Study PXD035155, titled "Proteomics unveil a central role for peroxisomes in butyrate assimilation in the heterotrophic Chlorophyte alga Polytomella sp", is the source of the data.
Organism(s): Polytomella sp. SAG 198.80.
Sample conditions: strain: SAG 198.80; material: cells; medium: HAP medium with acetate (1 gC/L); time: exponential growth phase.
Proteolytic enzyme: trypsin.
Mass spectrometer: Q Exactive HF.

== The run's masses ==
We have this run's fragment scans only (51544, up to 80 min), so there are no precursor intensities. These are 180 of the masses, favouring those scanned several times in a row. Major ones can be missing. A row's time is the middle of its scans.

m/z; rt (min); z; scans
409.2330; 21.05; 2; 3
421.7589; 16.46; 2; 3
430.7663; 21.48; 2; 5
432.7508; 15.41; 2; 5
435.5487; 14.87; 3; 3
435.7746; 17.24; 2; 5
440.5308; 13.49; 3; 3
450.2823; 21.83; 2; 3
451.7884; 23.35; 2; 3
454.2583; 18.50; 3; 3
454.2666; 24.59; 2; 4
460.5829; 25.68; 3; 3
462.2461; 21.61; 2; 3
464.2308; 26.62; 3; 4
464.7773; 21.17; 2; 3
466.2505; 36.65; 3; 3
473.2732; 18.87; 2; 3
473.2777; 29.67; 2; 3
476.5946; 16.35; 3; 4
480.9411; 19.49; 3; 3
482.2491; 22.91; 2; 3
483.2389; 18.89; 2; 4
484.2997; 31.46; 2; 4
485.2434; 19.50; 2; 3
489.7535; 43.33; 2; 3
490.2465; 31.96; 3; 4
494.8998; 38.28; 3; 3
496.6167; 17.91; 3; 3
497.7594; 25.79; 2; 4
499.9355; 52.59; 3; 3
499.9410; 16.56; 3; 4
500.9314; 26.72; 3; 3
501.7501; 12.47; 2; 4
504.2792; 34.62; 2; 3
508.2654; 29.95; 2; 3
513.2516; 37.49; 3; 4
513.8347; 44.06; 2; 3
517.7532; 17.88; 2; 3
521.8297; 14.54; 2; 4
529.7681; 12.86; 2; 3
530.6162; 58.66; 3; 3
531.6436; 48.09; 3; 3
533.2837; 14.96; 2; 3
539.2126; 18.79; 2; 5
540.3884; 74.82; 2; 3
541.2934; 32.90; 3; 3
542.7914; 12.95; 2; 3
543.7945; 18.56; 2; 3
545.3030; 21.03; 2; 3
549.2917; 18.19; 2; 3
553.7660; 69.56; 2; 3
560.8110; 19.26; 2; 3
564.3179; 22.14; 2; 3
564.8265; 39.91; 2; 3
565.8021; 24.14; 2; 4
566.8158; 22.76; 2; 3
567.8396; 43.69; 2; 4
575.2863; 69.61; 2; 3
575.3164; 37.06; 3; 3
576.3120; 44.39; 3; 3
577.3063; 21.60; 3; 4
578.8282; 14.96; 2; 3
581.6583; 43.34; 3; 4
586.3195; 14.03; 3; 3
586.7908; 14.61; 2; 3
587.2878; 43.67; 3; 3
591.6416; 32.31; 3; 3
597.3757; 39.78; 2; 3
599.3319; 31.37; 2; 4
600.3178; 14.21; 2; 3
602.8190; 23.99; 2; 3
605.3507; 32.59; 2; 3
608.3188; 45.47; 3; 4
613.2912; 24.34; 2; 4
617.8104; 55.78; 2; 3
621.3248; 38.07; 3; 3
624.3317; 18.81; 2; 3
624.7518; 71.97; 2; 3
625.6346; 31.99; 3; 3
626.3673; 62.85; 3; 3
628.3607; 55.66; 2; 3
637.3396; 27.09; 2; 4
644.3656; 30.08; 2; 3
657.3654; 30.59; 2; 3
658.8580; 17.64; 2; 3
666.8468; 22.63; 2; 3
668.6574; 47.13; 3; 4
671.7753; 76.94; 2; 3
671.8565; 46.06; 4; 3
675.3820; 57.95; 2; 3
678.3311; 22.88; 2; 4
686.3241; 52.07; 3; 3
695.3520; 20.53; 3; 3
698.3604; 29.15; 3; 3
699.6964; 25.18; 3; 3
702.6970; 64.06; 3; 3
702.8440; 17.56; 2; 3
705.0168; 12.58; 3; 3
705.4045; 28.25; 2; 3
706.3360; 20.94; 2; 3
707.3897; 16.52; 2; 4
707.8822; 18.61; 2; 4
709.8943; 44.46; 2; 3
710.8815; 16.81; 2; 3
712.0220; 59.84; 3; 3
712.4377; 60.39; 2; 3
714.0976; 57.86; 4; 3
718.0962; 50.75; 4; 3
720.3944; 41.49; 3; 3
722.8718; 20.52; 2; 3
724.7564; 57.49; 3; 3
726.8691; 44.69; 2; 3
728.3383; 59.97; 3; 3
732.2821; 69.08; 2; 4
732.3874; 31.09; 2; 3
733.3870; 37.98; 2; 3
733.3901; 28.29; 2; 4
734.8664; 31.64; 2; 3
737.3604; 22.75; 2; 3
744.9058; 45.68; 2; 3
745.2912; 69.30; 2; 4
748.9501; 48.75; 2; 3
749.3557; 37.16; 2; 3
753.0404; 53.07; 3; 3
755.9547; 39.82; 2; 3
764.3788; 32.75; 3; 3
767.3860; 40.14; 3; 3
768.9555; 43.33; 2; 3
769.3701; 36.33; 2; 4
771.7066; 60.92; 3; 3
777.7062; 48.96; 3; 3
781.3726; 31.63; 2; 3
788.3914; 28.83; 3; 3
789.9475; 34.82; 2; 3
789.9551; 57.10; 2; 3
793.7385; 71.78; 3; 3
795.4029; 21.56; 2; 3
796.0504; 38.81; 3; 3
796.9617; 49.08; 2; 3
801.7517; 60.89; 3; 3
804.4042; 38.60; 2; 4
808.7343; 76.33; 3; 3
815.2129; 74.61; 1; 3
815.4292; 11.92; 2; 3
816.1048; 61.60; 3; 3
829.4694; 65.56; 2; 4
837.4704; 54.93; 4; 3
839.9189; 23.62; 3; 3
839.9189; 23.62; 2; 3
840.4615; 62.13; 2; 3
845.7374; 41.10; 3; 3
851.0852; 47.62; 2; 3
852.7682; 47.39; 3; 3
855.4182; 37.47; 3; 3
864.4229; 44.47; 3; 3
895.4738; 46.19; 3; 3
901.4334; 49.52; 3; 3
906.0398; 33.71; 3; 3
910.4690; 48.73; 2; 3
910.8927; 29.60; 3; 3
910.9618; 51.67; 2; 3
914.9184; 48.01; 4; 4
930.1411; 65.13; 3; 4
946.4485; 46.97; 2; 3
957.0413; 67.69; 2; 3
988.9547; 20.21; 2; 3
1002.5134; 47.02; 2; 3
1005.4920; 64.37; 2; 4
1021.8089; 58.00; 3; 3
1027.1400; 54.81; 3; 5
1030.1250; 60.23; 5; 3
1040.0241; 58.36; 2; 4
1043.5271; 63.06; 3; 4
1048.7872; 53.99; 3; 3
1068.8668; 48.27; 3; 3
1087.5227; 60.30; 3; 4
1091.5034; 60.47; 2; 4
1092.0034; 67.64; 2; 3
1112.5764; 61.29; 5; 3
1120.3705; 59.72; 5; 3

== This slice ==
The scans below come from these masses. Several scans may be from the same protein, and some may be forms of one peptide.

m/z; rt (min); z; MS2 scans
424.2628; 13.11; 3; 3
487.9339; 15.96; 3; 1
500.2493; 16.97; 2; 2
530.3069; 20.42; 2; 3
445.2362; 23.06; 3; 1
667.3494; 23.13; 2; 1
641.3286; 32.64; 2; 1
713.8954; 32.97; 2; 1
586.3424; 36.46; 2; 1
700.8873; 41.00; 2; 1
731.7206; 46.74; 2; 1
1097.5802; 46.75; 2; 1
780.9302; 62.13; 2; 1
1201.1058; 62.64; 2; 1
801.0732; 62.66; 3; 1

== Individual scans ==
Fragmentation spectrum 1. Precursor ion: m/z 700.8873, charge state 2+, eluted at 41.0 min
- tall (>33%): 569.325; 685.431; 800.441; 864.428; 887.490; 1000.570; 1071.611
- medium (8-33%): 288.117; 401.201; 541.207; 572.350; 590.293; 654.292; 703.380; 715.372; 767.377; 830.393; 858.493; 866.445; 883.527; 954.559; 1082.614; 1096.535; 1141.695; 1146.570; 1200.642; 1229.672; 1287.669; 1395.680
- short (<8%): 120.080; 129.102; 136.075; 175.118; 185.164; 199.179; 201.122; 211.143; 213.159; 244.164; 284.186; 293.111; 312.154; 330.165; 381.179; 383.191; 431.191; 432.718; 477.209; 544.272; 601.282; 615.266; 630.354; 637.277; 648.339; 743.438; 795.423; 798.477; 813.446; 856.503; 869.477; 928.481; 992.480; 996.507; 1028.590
Sequence: LSEALSDLGLNIR
Assignment confidence: near certain
Ion assignments: 175.12 is y1; 201.12 is b2; 288.12 is int SEA; 312.15 is b3-H2O; 330.17 is b3; 383.19 is b4-H2O; 401.20 is b4; 572.35 is y5; 685.43 is y6; 869.48 is y8-H2O; 887.49 is y8; 1000.57 is y9; 1071.61 is y10; 1096.54 is b11-NH3; 1200.64 is y11

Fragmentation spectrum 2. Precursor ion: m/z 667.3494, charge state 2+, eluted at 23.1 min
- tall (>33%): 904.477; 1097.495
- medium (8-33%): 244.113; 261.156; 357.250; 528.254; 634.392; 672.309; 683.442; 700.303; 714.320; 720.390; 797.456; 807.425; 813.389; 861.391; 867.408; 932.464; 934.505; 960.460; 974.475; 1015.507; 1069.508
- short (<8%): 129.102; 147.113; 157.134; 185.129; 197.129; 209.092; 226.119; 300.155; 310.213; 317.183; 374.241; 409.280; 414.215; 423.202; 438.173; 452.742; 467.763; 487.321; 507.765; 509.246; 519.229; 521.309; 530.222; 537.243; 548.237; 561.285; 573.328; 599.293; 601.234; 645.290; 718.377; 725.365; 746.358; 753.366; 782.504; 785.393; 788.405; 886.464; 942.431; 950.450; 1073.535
Sequence: VDGQHYLFLNK
Assignment confidence: near certain
Ion assignments: 129.10 is y1-H2O; 147.11 is y1; 261.16 is y2; 374.24 is y3; 414.22 is int HYL; 438.17 is int DGQH; 467.76 is y7++; 509.25 is a5; 519.23 is b5-H2O; 521.31 is y4; 537.24 is b5; 561.29 is int HYLF; 634.39 is y5; 672.31 is a6; 700.30 is b6; 785.39 is a7; 797.46 is y6; 813.39 is b7; 932.46 is a8; 934.51 is y7; 960.46 is b8; 1073.54 is b9

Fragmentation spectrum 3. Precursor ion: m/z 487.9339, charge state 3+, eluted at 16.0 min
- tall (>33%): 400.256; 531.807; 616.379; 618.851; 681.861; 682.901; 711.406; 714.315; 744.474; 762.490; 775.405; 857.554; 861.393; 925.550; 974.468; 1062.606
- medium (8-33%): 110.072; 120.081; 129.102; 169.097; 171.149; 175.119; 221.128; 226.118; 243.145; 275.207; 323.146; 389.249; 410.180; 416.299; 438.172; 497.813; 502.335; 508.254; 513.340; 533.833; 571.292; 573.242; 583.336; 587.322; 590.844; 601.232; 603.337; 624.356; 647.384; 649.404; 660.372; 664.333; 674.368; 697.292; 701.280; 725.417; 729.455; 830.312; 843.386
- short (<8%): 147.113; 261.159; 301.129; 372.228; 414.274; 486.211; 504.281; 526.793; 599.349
Compared with scan 2, this peptide measures about 128.10 Da heavier. Shared peaks include that scan's y1. Moved by the same mass: scan 2's y2 to 389.25 (y3 here), y3 to 502.34 (y4 here), y4 to 649.40 (y5 here), y5 to 762.49 (y6 here), y6 to 925.55 (y7 here).
Sequence: VDGQHYLFLNKK
Assignment confidence: near certain
Ion assignments: 110.07 is immonium H; 120.08 is immonium F; 129.10 is y1-H2O; 147.11 is y1; 275.21 is y2; 323.15 is int GQH; 372.23 is y3-NH3; 389.25 is y3; 438.17 is int DGQH; 486.21 is int GQHY; 502.34 is y4; 531.81 is y8++; 587.32 is y9-NH3++; 624.36 is y10++; 649.40 is y5; 681.86 is y11++; 762.49 is y6; 925.55 is y7; 1062.61 is y8

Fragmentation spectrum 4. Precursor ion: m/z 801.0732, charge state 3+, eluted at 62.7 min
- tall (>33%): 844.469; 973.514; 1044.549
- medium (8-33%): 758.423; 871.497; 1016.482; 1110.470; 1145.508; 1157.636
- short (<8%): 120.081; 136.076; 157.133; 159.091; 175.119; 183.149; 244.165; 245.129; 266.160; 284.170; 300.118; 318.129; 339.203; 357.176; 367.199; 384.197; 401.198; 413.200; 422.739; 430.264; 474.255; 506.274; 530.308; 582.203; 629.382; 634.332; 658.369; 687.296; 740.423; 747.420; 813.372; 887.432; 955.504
Sequence: LATDLDNSWEVLAEPIQTVMR
Assignment confidence: near certain
Ion assignments: 157.13 is a2; 159.09 is immonium W; 175.12 is y1; 245.13 is y4-NH3++; 339.20 is int PIQ; 401.20 is b4; 422.74 is y7++; 506.27 is y4; 634.33 is y5; 747.42 is y6; 844.47 is y7; 955.50 is y8-H2O; 973.51 is y8; 1044.55 is y9; 1145.51 is b10; 1157.64 is y10

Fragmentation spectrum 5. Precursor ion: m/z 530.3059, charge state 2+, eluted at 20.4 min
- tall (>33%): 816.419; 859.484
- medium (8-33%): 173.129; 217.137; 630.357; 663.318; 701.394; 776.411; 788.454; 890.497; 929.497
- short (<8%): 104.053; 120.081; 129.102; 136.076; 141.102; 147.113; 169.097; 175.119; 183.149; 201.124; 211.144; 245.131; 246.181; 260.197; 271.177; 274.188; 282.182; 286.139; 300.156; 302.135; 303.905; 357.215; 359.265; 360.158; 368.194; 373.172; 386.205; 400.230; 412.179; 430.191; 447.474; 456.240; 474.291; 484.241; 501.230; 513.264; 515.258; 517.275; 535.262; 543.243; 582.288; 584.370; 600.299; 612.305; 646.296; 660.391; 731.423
Sequence: SIAGASVDVIK
Assignment confidence: near certain
Ion assignments: 129.10 is y1-H2O; 147.11 is y1; 173.13 is a2; 201.12 is b2; 260.20 is y2; 302.14 is int SVD; 357.22 is y7-H2O++; 359.27 is y3; 373.17 is int ASVD; 474.29 is y4; 660.39 is y6; 731.42 is y7; 788.45 is y8; 859.48 is y9

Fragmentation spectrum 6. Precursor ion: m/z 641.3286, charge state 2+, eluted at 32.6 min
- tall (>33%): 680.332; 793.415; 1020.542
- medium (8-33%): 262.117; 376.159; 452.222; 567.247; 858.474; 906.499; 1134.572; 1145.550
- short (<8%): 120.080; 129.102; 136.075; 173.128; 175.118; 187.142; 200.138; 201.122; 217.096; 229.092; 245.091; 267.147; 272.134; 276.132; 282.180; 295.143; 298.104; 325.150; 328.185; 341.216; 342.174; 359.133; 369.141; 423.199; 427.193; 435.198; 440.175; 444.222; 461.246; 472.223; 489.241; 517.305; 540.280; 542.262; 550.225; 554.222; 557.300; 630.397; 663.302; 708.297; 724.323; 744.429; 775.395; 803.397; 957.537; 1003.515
Sequence: FNNILIDYNR
Assignment confidence: near certain
Ion assignments: 120.08 is immonium F; 136.08 is immonium Y; 175.12 is y1; 229.09 is int NN; 245.09 is b2-NH3; 262.12 is b2; 272.13 is y2-NH3; 341.22 is int NIL; 342.17 is int NNI; 359.13 is b3-NH3; 376.16 is b3; 435.20 is y3-NH3; 452.22 is y3; 461.25 is a4; 489.24 is b4; 550.23 is y4-NH3; 567.25 is y4; 663.30 is y5-NH3; 680.33 is y5; 793.42 is y6; 906.50 is y7; 1003.52 is y8-NH3; 1020.54 is y8; 1134.57 is y9

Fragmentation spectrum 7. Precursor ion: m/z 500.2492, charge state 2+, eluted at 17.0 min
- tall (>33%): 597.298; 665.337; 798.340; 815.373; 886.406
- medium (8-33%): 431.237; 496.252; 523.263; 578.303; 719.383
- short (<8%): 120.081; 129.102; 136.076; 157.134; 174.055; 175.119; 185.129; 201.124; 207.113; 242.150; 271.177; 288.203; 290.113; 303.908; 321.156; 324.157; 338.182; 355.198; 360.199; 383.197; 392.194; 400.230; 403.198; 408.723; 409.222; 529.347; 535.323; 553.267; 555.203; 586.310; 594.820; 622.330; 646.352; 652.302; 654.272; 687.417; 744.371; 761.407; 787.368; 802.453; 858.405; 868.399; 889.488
Sequence: LAW[Dioxidation]TSAYR
Assignment confidence: very likely
Ion assignments: 136.08 is immonium Y; 157.13 is a2; 175.12 is y1; 185.13 is b2; 290.11 is int AW[Dioxidation]; 321.16 is y2-NH3; 338.18 is y2; 392.19 is y3-NH3; 403.20 is b3; 409.22 is y3; 496.25 is y4; 597.30 is y5; 798.34 is y6-NH3; 815.37 is y6; 868.40 is y7-H2O; 886.41 is y7

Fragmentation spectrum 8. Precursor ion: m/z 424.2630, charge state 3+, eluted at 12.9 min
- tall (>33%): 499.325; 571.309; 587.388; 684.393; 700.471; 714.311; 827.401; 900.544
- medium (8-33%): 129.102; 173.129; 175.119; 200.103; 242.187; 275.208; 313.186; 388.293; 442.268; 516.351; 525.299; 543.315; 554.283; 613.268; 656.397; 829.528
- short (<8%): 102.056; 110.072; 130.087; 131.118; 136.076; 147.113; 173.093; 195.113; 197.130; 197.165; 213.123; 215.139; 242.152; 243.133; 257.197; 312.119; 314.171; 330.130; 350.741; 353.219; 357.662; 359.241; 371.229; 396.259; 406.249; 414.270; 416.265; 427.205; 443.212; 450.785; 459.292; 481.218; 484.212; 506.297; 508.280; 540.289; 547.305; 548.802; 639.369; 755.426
Sequence: TAEKLLLNQLK
Assignment confidence: likely
Ion assignments: 102.06 is immonium E; 129.10 is y1-H2O; 130.09 is y1-NH3; 147.11 is y1; 173.09 is b2; 242.19 is y2-H2O; 371.23 is y3-NH3; 442.27 is b8++; 506.30 is b9++; 543.32 is b5; 639.37 is b6-NH3; 656.40 is b6

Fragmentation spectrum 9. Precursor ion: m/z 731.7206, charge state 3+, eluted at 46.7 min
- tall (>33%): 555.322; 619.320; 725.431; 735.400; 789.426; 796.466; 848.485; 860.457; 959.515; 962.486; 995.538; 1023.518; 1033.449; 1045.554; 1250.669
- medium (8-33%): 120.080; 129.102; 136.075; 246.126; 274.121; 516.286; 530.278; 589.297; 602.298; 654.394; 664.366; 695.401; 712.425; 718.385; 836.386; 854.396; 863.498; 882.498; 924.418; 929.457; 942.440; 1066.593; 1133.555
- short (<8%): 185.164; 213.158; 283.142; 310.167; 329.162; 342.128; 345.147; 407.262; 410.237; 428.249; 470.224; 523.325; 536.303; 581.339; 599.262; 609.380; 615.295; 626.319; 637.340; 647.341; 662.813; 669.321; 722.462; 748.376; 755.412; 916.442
Sequence: IVNTLATLSEQYAAVPM[Oxidation]LSR
Assignment confidence: very likely
Ion assignments: 136.08 is immonium Y; 185.16 is a2; 213.16 is b2; 310.17 is y5++; 410.24 is b4-H2O; 428.25 is b4; 523.33 is b5-H2O; 555.32 is y5-CH4SO; 602.30 is y5-NH3; 619.32 is y5; 695.40 is b7-H2O; 718.39 is y6; 725.43 is y7-CH4SO; 789.43 is y7; 796.47 is y8-CH4SO; 860.46 is y8; 1023.52 is y9; 1133.56 is y10-H2O

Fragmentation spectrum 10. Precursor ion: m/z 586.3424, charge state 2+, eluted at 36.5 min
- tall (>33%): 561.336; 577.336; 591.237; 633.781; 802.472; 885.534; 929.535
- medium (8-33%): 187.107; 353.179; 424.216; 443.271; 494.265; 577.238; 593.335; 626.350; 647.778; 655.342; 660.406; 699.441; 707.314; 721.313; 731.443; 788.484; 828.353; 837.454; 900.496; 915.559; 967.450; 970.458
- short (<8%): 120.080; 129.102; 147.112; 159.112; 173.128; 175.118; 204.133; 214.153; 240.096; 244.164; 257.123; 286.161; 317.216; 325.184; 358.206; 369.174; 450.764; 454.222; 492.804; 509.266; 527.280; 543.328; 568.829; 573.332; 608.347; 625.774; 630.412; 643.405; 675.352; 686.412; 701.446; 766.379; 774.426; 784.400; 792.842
Sequence: QQLAAVPFLGK
Assignment confidence: near certain
Ion assignments: 120.08 is immonium F; 129.10 is y1-H2O; 147.11 is y1; 187.11 is y2-NH3; 204.13 is y2; 240.10 is b2-NH3; 257.12 is b2; 317.22 is y3; 353.18 is b3-NH3; 424.22 is b4-NH3; 494.27 is b5-H2O; 561.34 is y5; 577.34 is parent-H2O++; 593.34 is b6-H2O; 660.41 is y6; 731.44 is y7; 802.47 is y8; 837.45 is b8-H2O; 915.56 is y9

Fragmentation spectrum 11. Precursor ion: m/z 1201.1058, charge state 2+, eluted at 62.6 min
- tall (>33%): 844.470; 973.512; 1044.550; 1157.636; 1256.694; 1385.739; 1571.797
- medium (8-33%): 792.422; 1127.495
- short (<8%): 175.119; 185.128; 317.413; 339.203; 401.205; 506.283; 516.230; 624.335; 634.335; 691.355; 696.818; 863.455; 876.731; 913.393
Same neutral mass as scan 4, at another charge and at about the same time. The peaks in common include scan 4's b4, y1, y4, y5, y7, y8, y9 and y10.
Sequence: LATDLDNSWEVLAEPIQTVMR
Assignment confidence: near certain
Ion assignments: 175.12 is y1; 185.13 is b2; 339.20 is int PIQ; 401.21 is b4; 506.28 is y4; 634.34 is y5; 844.47 is y7; 973.51 is y8; 1044.55 is y9; 1127.50 is b10-H2O; 1157.64 is y10; 1256.69 is y11; 1385.74 is y12; 1571.80 is y13

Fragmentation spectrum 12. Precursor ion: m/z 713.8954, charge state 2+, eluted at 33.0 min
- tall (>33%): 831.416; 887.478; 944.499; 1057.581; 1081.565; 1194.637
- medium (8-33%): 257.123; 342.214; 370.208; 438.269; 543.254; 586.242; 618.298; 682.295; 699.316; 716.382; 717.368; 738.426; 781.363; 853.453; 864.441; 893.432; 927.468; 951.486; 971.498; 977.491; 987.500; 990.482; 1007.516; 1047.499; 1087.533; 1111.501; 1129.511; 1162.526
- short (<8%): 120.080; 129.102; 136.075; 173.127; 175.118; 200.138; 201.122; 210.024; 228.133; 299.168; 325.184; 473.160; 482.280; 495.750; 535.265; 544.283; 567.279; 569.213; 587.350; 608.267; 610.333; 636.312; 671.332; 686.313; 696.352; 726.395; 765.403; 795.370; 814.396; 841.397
Sequence: AANLLLDENNIVK
Assignment confidence: near certain
Ion assignments: 129.10 is y1-H2O; 257.12 is b3; 299.17 is int ANL; 342.21 is a4; 370.21 is b4; 473.16 is int DENN; 587.35 is y5; 814.40 is y7-NH3; 831.42 is y7; 927.47 is y8-NH3; 944.50 is y8; 1057.58 is y9

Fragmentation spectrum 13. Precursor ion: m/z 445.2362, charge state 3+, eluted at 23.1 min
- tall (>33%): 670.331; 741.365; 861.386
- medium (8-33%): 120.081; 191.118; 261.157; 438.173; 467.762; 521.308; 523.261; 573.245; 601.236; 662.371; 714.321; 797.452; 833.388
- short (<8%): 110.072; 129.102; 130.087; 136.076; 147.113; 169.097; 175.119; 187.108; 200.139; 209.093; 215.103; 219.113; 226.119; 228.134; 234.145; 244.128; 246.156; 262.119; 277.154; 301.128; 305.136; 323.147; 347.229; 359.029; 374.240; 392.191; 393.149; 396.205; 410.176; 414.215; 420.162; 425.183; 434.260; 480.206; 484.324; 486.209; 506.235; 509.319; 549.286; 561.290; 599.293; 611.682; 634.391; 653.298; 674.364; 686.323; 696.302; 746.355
Same neutral mass as scan 2, in a different charge state and at about the same time. Recurring here: that scan's y1, y2, y3, y4, y5, y6 and y7++.
Sequence: VDGQHYLFLNK
Assignment confidence: near certain
Ion assignments: 110.07 is immonium H; 120.08 is immonium F; 129.10 is y1-H2O; 130.09 is y1-NH3; 136.08 is immonium Y; 147.11 is y1; 187.11 is a2; 215.10 is b2; 244.13 is a3; 261.16 is y2; 374.24 is y3; 467.76 is y7++; 521.31 is y4; 634.39 is y5; 797.45 is y6
Apparently also in the isolation window: FAFNYAR, charge 2, m/z 444.72; its peaks: 175.12 is y1; 219.11 is b2; 246.16 is y2; 523.26 is y4; 670.33 is y5; 714.32 is b6; 741.37 is y6

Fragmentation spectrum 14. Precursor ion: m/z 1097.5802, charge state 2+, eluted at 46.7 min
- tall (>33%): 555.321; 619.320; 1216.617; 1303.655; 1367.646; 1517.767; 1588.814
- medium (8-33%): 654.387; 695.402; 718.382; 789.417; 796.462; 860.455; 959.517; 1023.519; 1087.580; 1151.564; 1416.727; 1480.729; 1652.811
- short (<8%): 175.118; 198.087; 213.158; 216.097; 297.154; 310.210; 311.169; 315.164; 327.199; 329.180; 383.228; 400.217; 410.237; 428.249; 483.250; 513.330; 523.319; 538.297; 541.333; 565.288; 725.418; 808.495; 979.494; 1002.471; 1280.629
Sequence: IVNTLATLSEQYAAVPM[Oxidation]LSR at M+1
Assignment confidence: near certain
Ion assignments: 175.12 is y1; 213.16 is b2; 297.15 is int VNT-H2O; 311.17 is int NTL-H2O; 315.16 is int VNT; 327.20 is b3; 329.18 is int NTL; 400.22 is int NTLA; 410.24 is b4-H2O; 428.25 is b4; 523.32 is b5-H2O; 541.33 is b5; 555.32 is y5-CH4SO; 619.32 is y5; 654.39 is y6-CH4SO; 695.40 is b7-H2O; 718.38 is y6; 725.42 is y7-CH4SO; 789.42 is y7; 796.46 is y8-CH4SO; 808.50 is b8-H2O; 860.46 is y8; 959.52 is y9-CH4SO; 1023.52 is y9; 1087.58 is y10-CH4SO; 1151.56 is y10; 1216.62 is y11-CH4SO; 1280.63 is y11; 1303.66 is y12-CH4SO; 1367.65 is y12; 1416.73 is y13-CH4SO; 1480.73 is y13; 1588.81 is y15-CH4SO; 1652.81 is y15

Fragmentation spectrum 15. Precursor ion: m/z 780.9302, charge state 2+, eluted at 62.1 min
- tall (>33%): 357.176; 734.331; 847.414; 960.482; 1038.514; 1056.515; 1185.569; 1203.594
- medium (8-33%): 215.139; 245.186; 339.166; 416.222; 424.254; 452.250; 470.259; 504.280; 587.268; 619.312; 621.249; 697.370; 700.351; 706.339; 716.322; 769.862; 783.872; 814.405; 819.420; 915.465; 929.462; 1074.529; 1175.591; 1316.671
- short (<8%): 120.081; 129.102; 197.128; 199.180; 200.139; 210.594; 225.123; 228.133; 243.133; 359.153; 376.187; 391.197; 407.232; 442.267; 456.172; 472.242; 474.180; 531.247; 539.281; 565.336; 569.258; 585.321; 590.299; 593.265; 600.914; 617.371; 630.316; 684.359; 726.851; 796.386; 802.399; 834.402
Sequence: unassigned

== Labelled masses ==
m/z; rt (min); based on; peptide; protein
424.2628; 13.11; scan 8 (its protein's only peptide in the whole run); TAEKLLLNQLK (uncertain); XPG N-terminal domain-containing protein (A0A7S0V514), if the peptide is right (rests on one peptide)
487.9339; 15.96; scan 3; VDGQHYLFLNKK; TRASH domain-containing protein (A0A6U0ZKF8)
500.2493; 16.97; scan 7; LAW[Dioxidation]TSAYR; TRASH domain-containing protein (A0A6U0ZKF8)
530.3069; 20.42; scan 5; SIAGASVDVIK; TRASH domain-containing protein (A0A6U0ZKF8)
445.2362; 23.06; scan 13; VDGQHYLFLNK; TRASH domain-containing protein (A0A6U0ZKF8)
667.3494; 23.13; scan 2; VDGQHYLFLNK; TRASH domain-containing protein (A0A6U0ZKF8)
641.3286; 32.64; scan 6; FNNILIDYNR; Adenylosuccinate lyase (A0A7S0Y9W8)
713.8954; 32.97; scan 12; AANLLLDENNIVK; non-specific serine/threonine protein kinase (A0A7S0VLB3)
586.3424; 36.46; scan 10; QQLAAVPFLGK; Adenylosuccinate lyase (A0A7S0Y9W8)
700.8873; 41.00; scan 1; LSEALSDLGLNIR; non-specific serine/threonine protein kinase (A0A7S0VLB3)
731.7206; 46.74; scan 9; IVNTLATLSEQYAAVPM[Oxidation]LSR; Adenylosuccinate lyase (A0A7S0Y9W8)
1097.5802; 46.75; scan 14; IVNTLATLSEQYAAVPM[Oxidation]LSR at M+1; Adenylosuccinate lyase (A0A7S0Y9W8)
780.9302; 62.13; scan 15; unknown; -
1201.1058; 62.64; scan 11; LATDLDNSWEVLAEPIQTVMR; Adenylosuccinate lyase (A0A7S0Y9W8)
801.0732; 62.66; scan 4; LATDLDNSWEVLAEPIQTVMR; Adenylosuccinate lyase (A0A7S0Y9W8)

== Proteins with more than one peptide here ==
- Scans 1 and 12: 2 peptides of non-specific serine/threonine protein kinase (PPAR00522_LOCUS21966, A0A7S0VLB3, Polytomella parva). These scans cover residues 200-212 and 433-445 of its 592 residues.
- Scans 2, 3, 5, 7 and 13: 4 peptides of TRASH domain-containing protein (PPAR00522_LOCUS21984, A0A6U0ZKF8, Polytomella parva). These scans cover residues 26-37, 51-58 and 84-94 of its 136 residues.
- Scans 4, 6, 9, 10, 11 and 14: 4 peptides of Adenylosuccinate lyase (PPAR00522_LOCUS1278, A0A7S0Y9W8, Polytomella parva). These scans cover residues 207-226, 253-263, 321-330 and 431-451 of its 517 residues.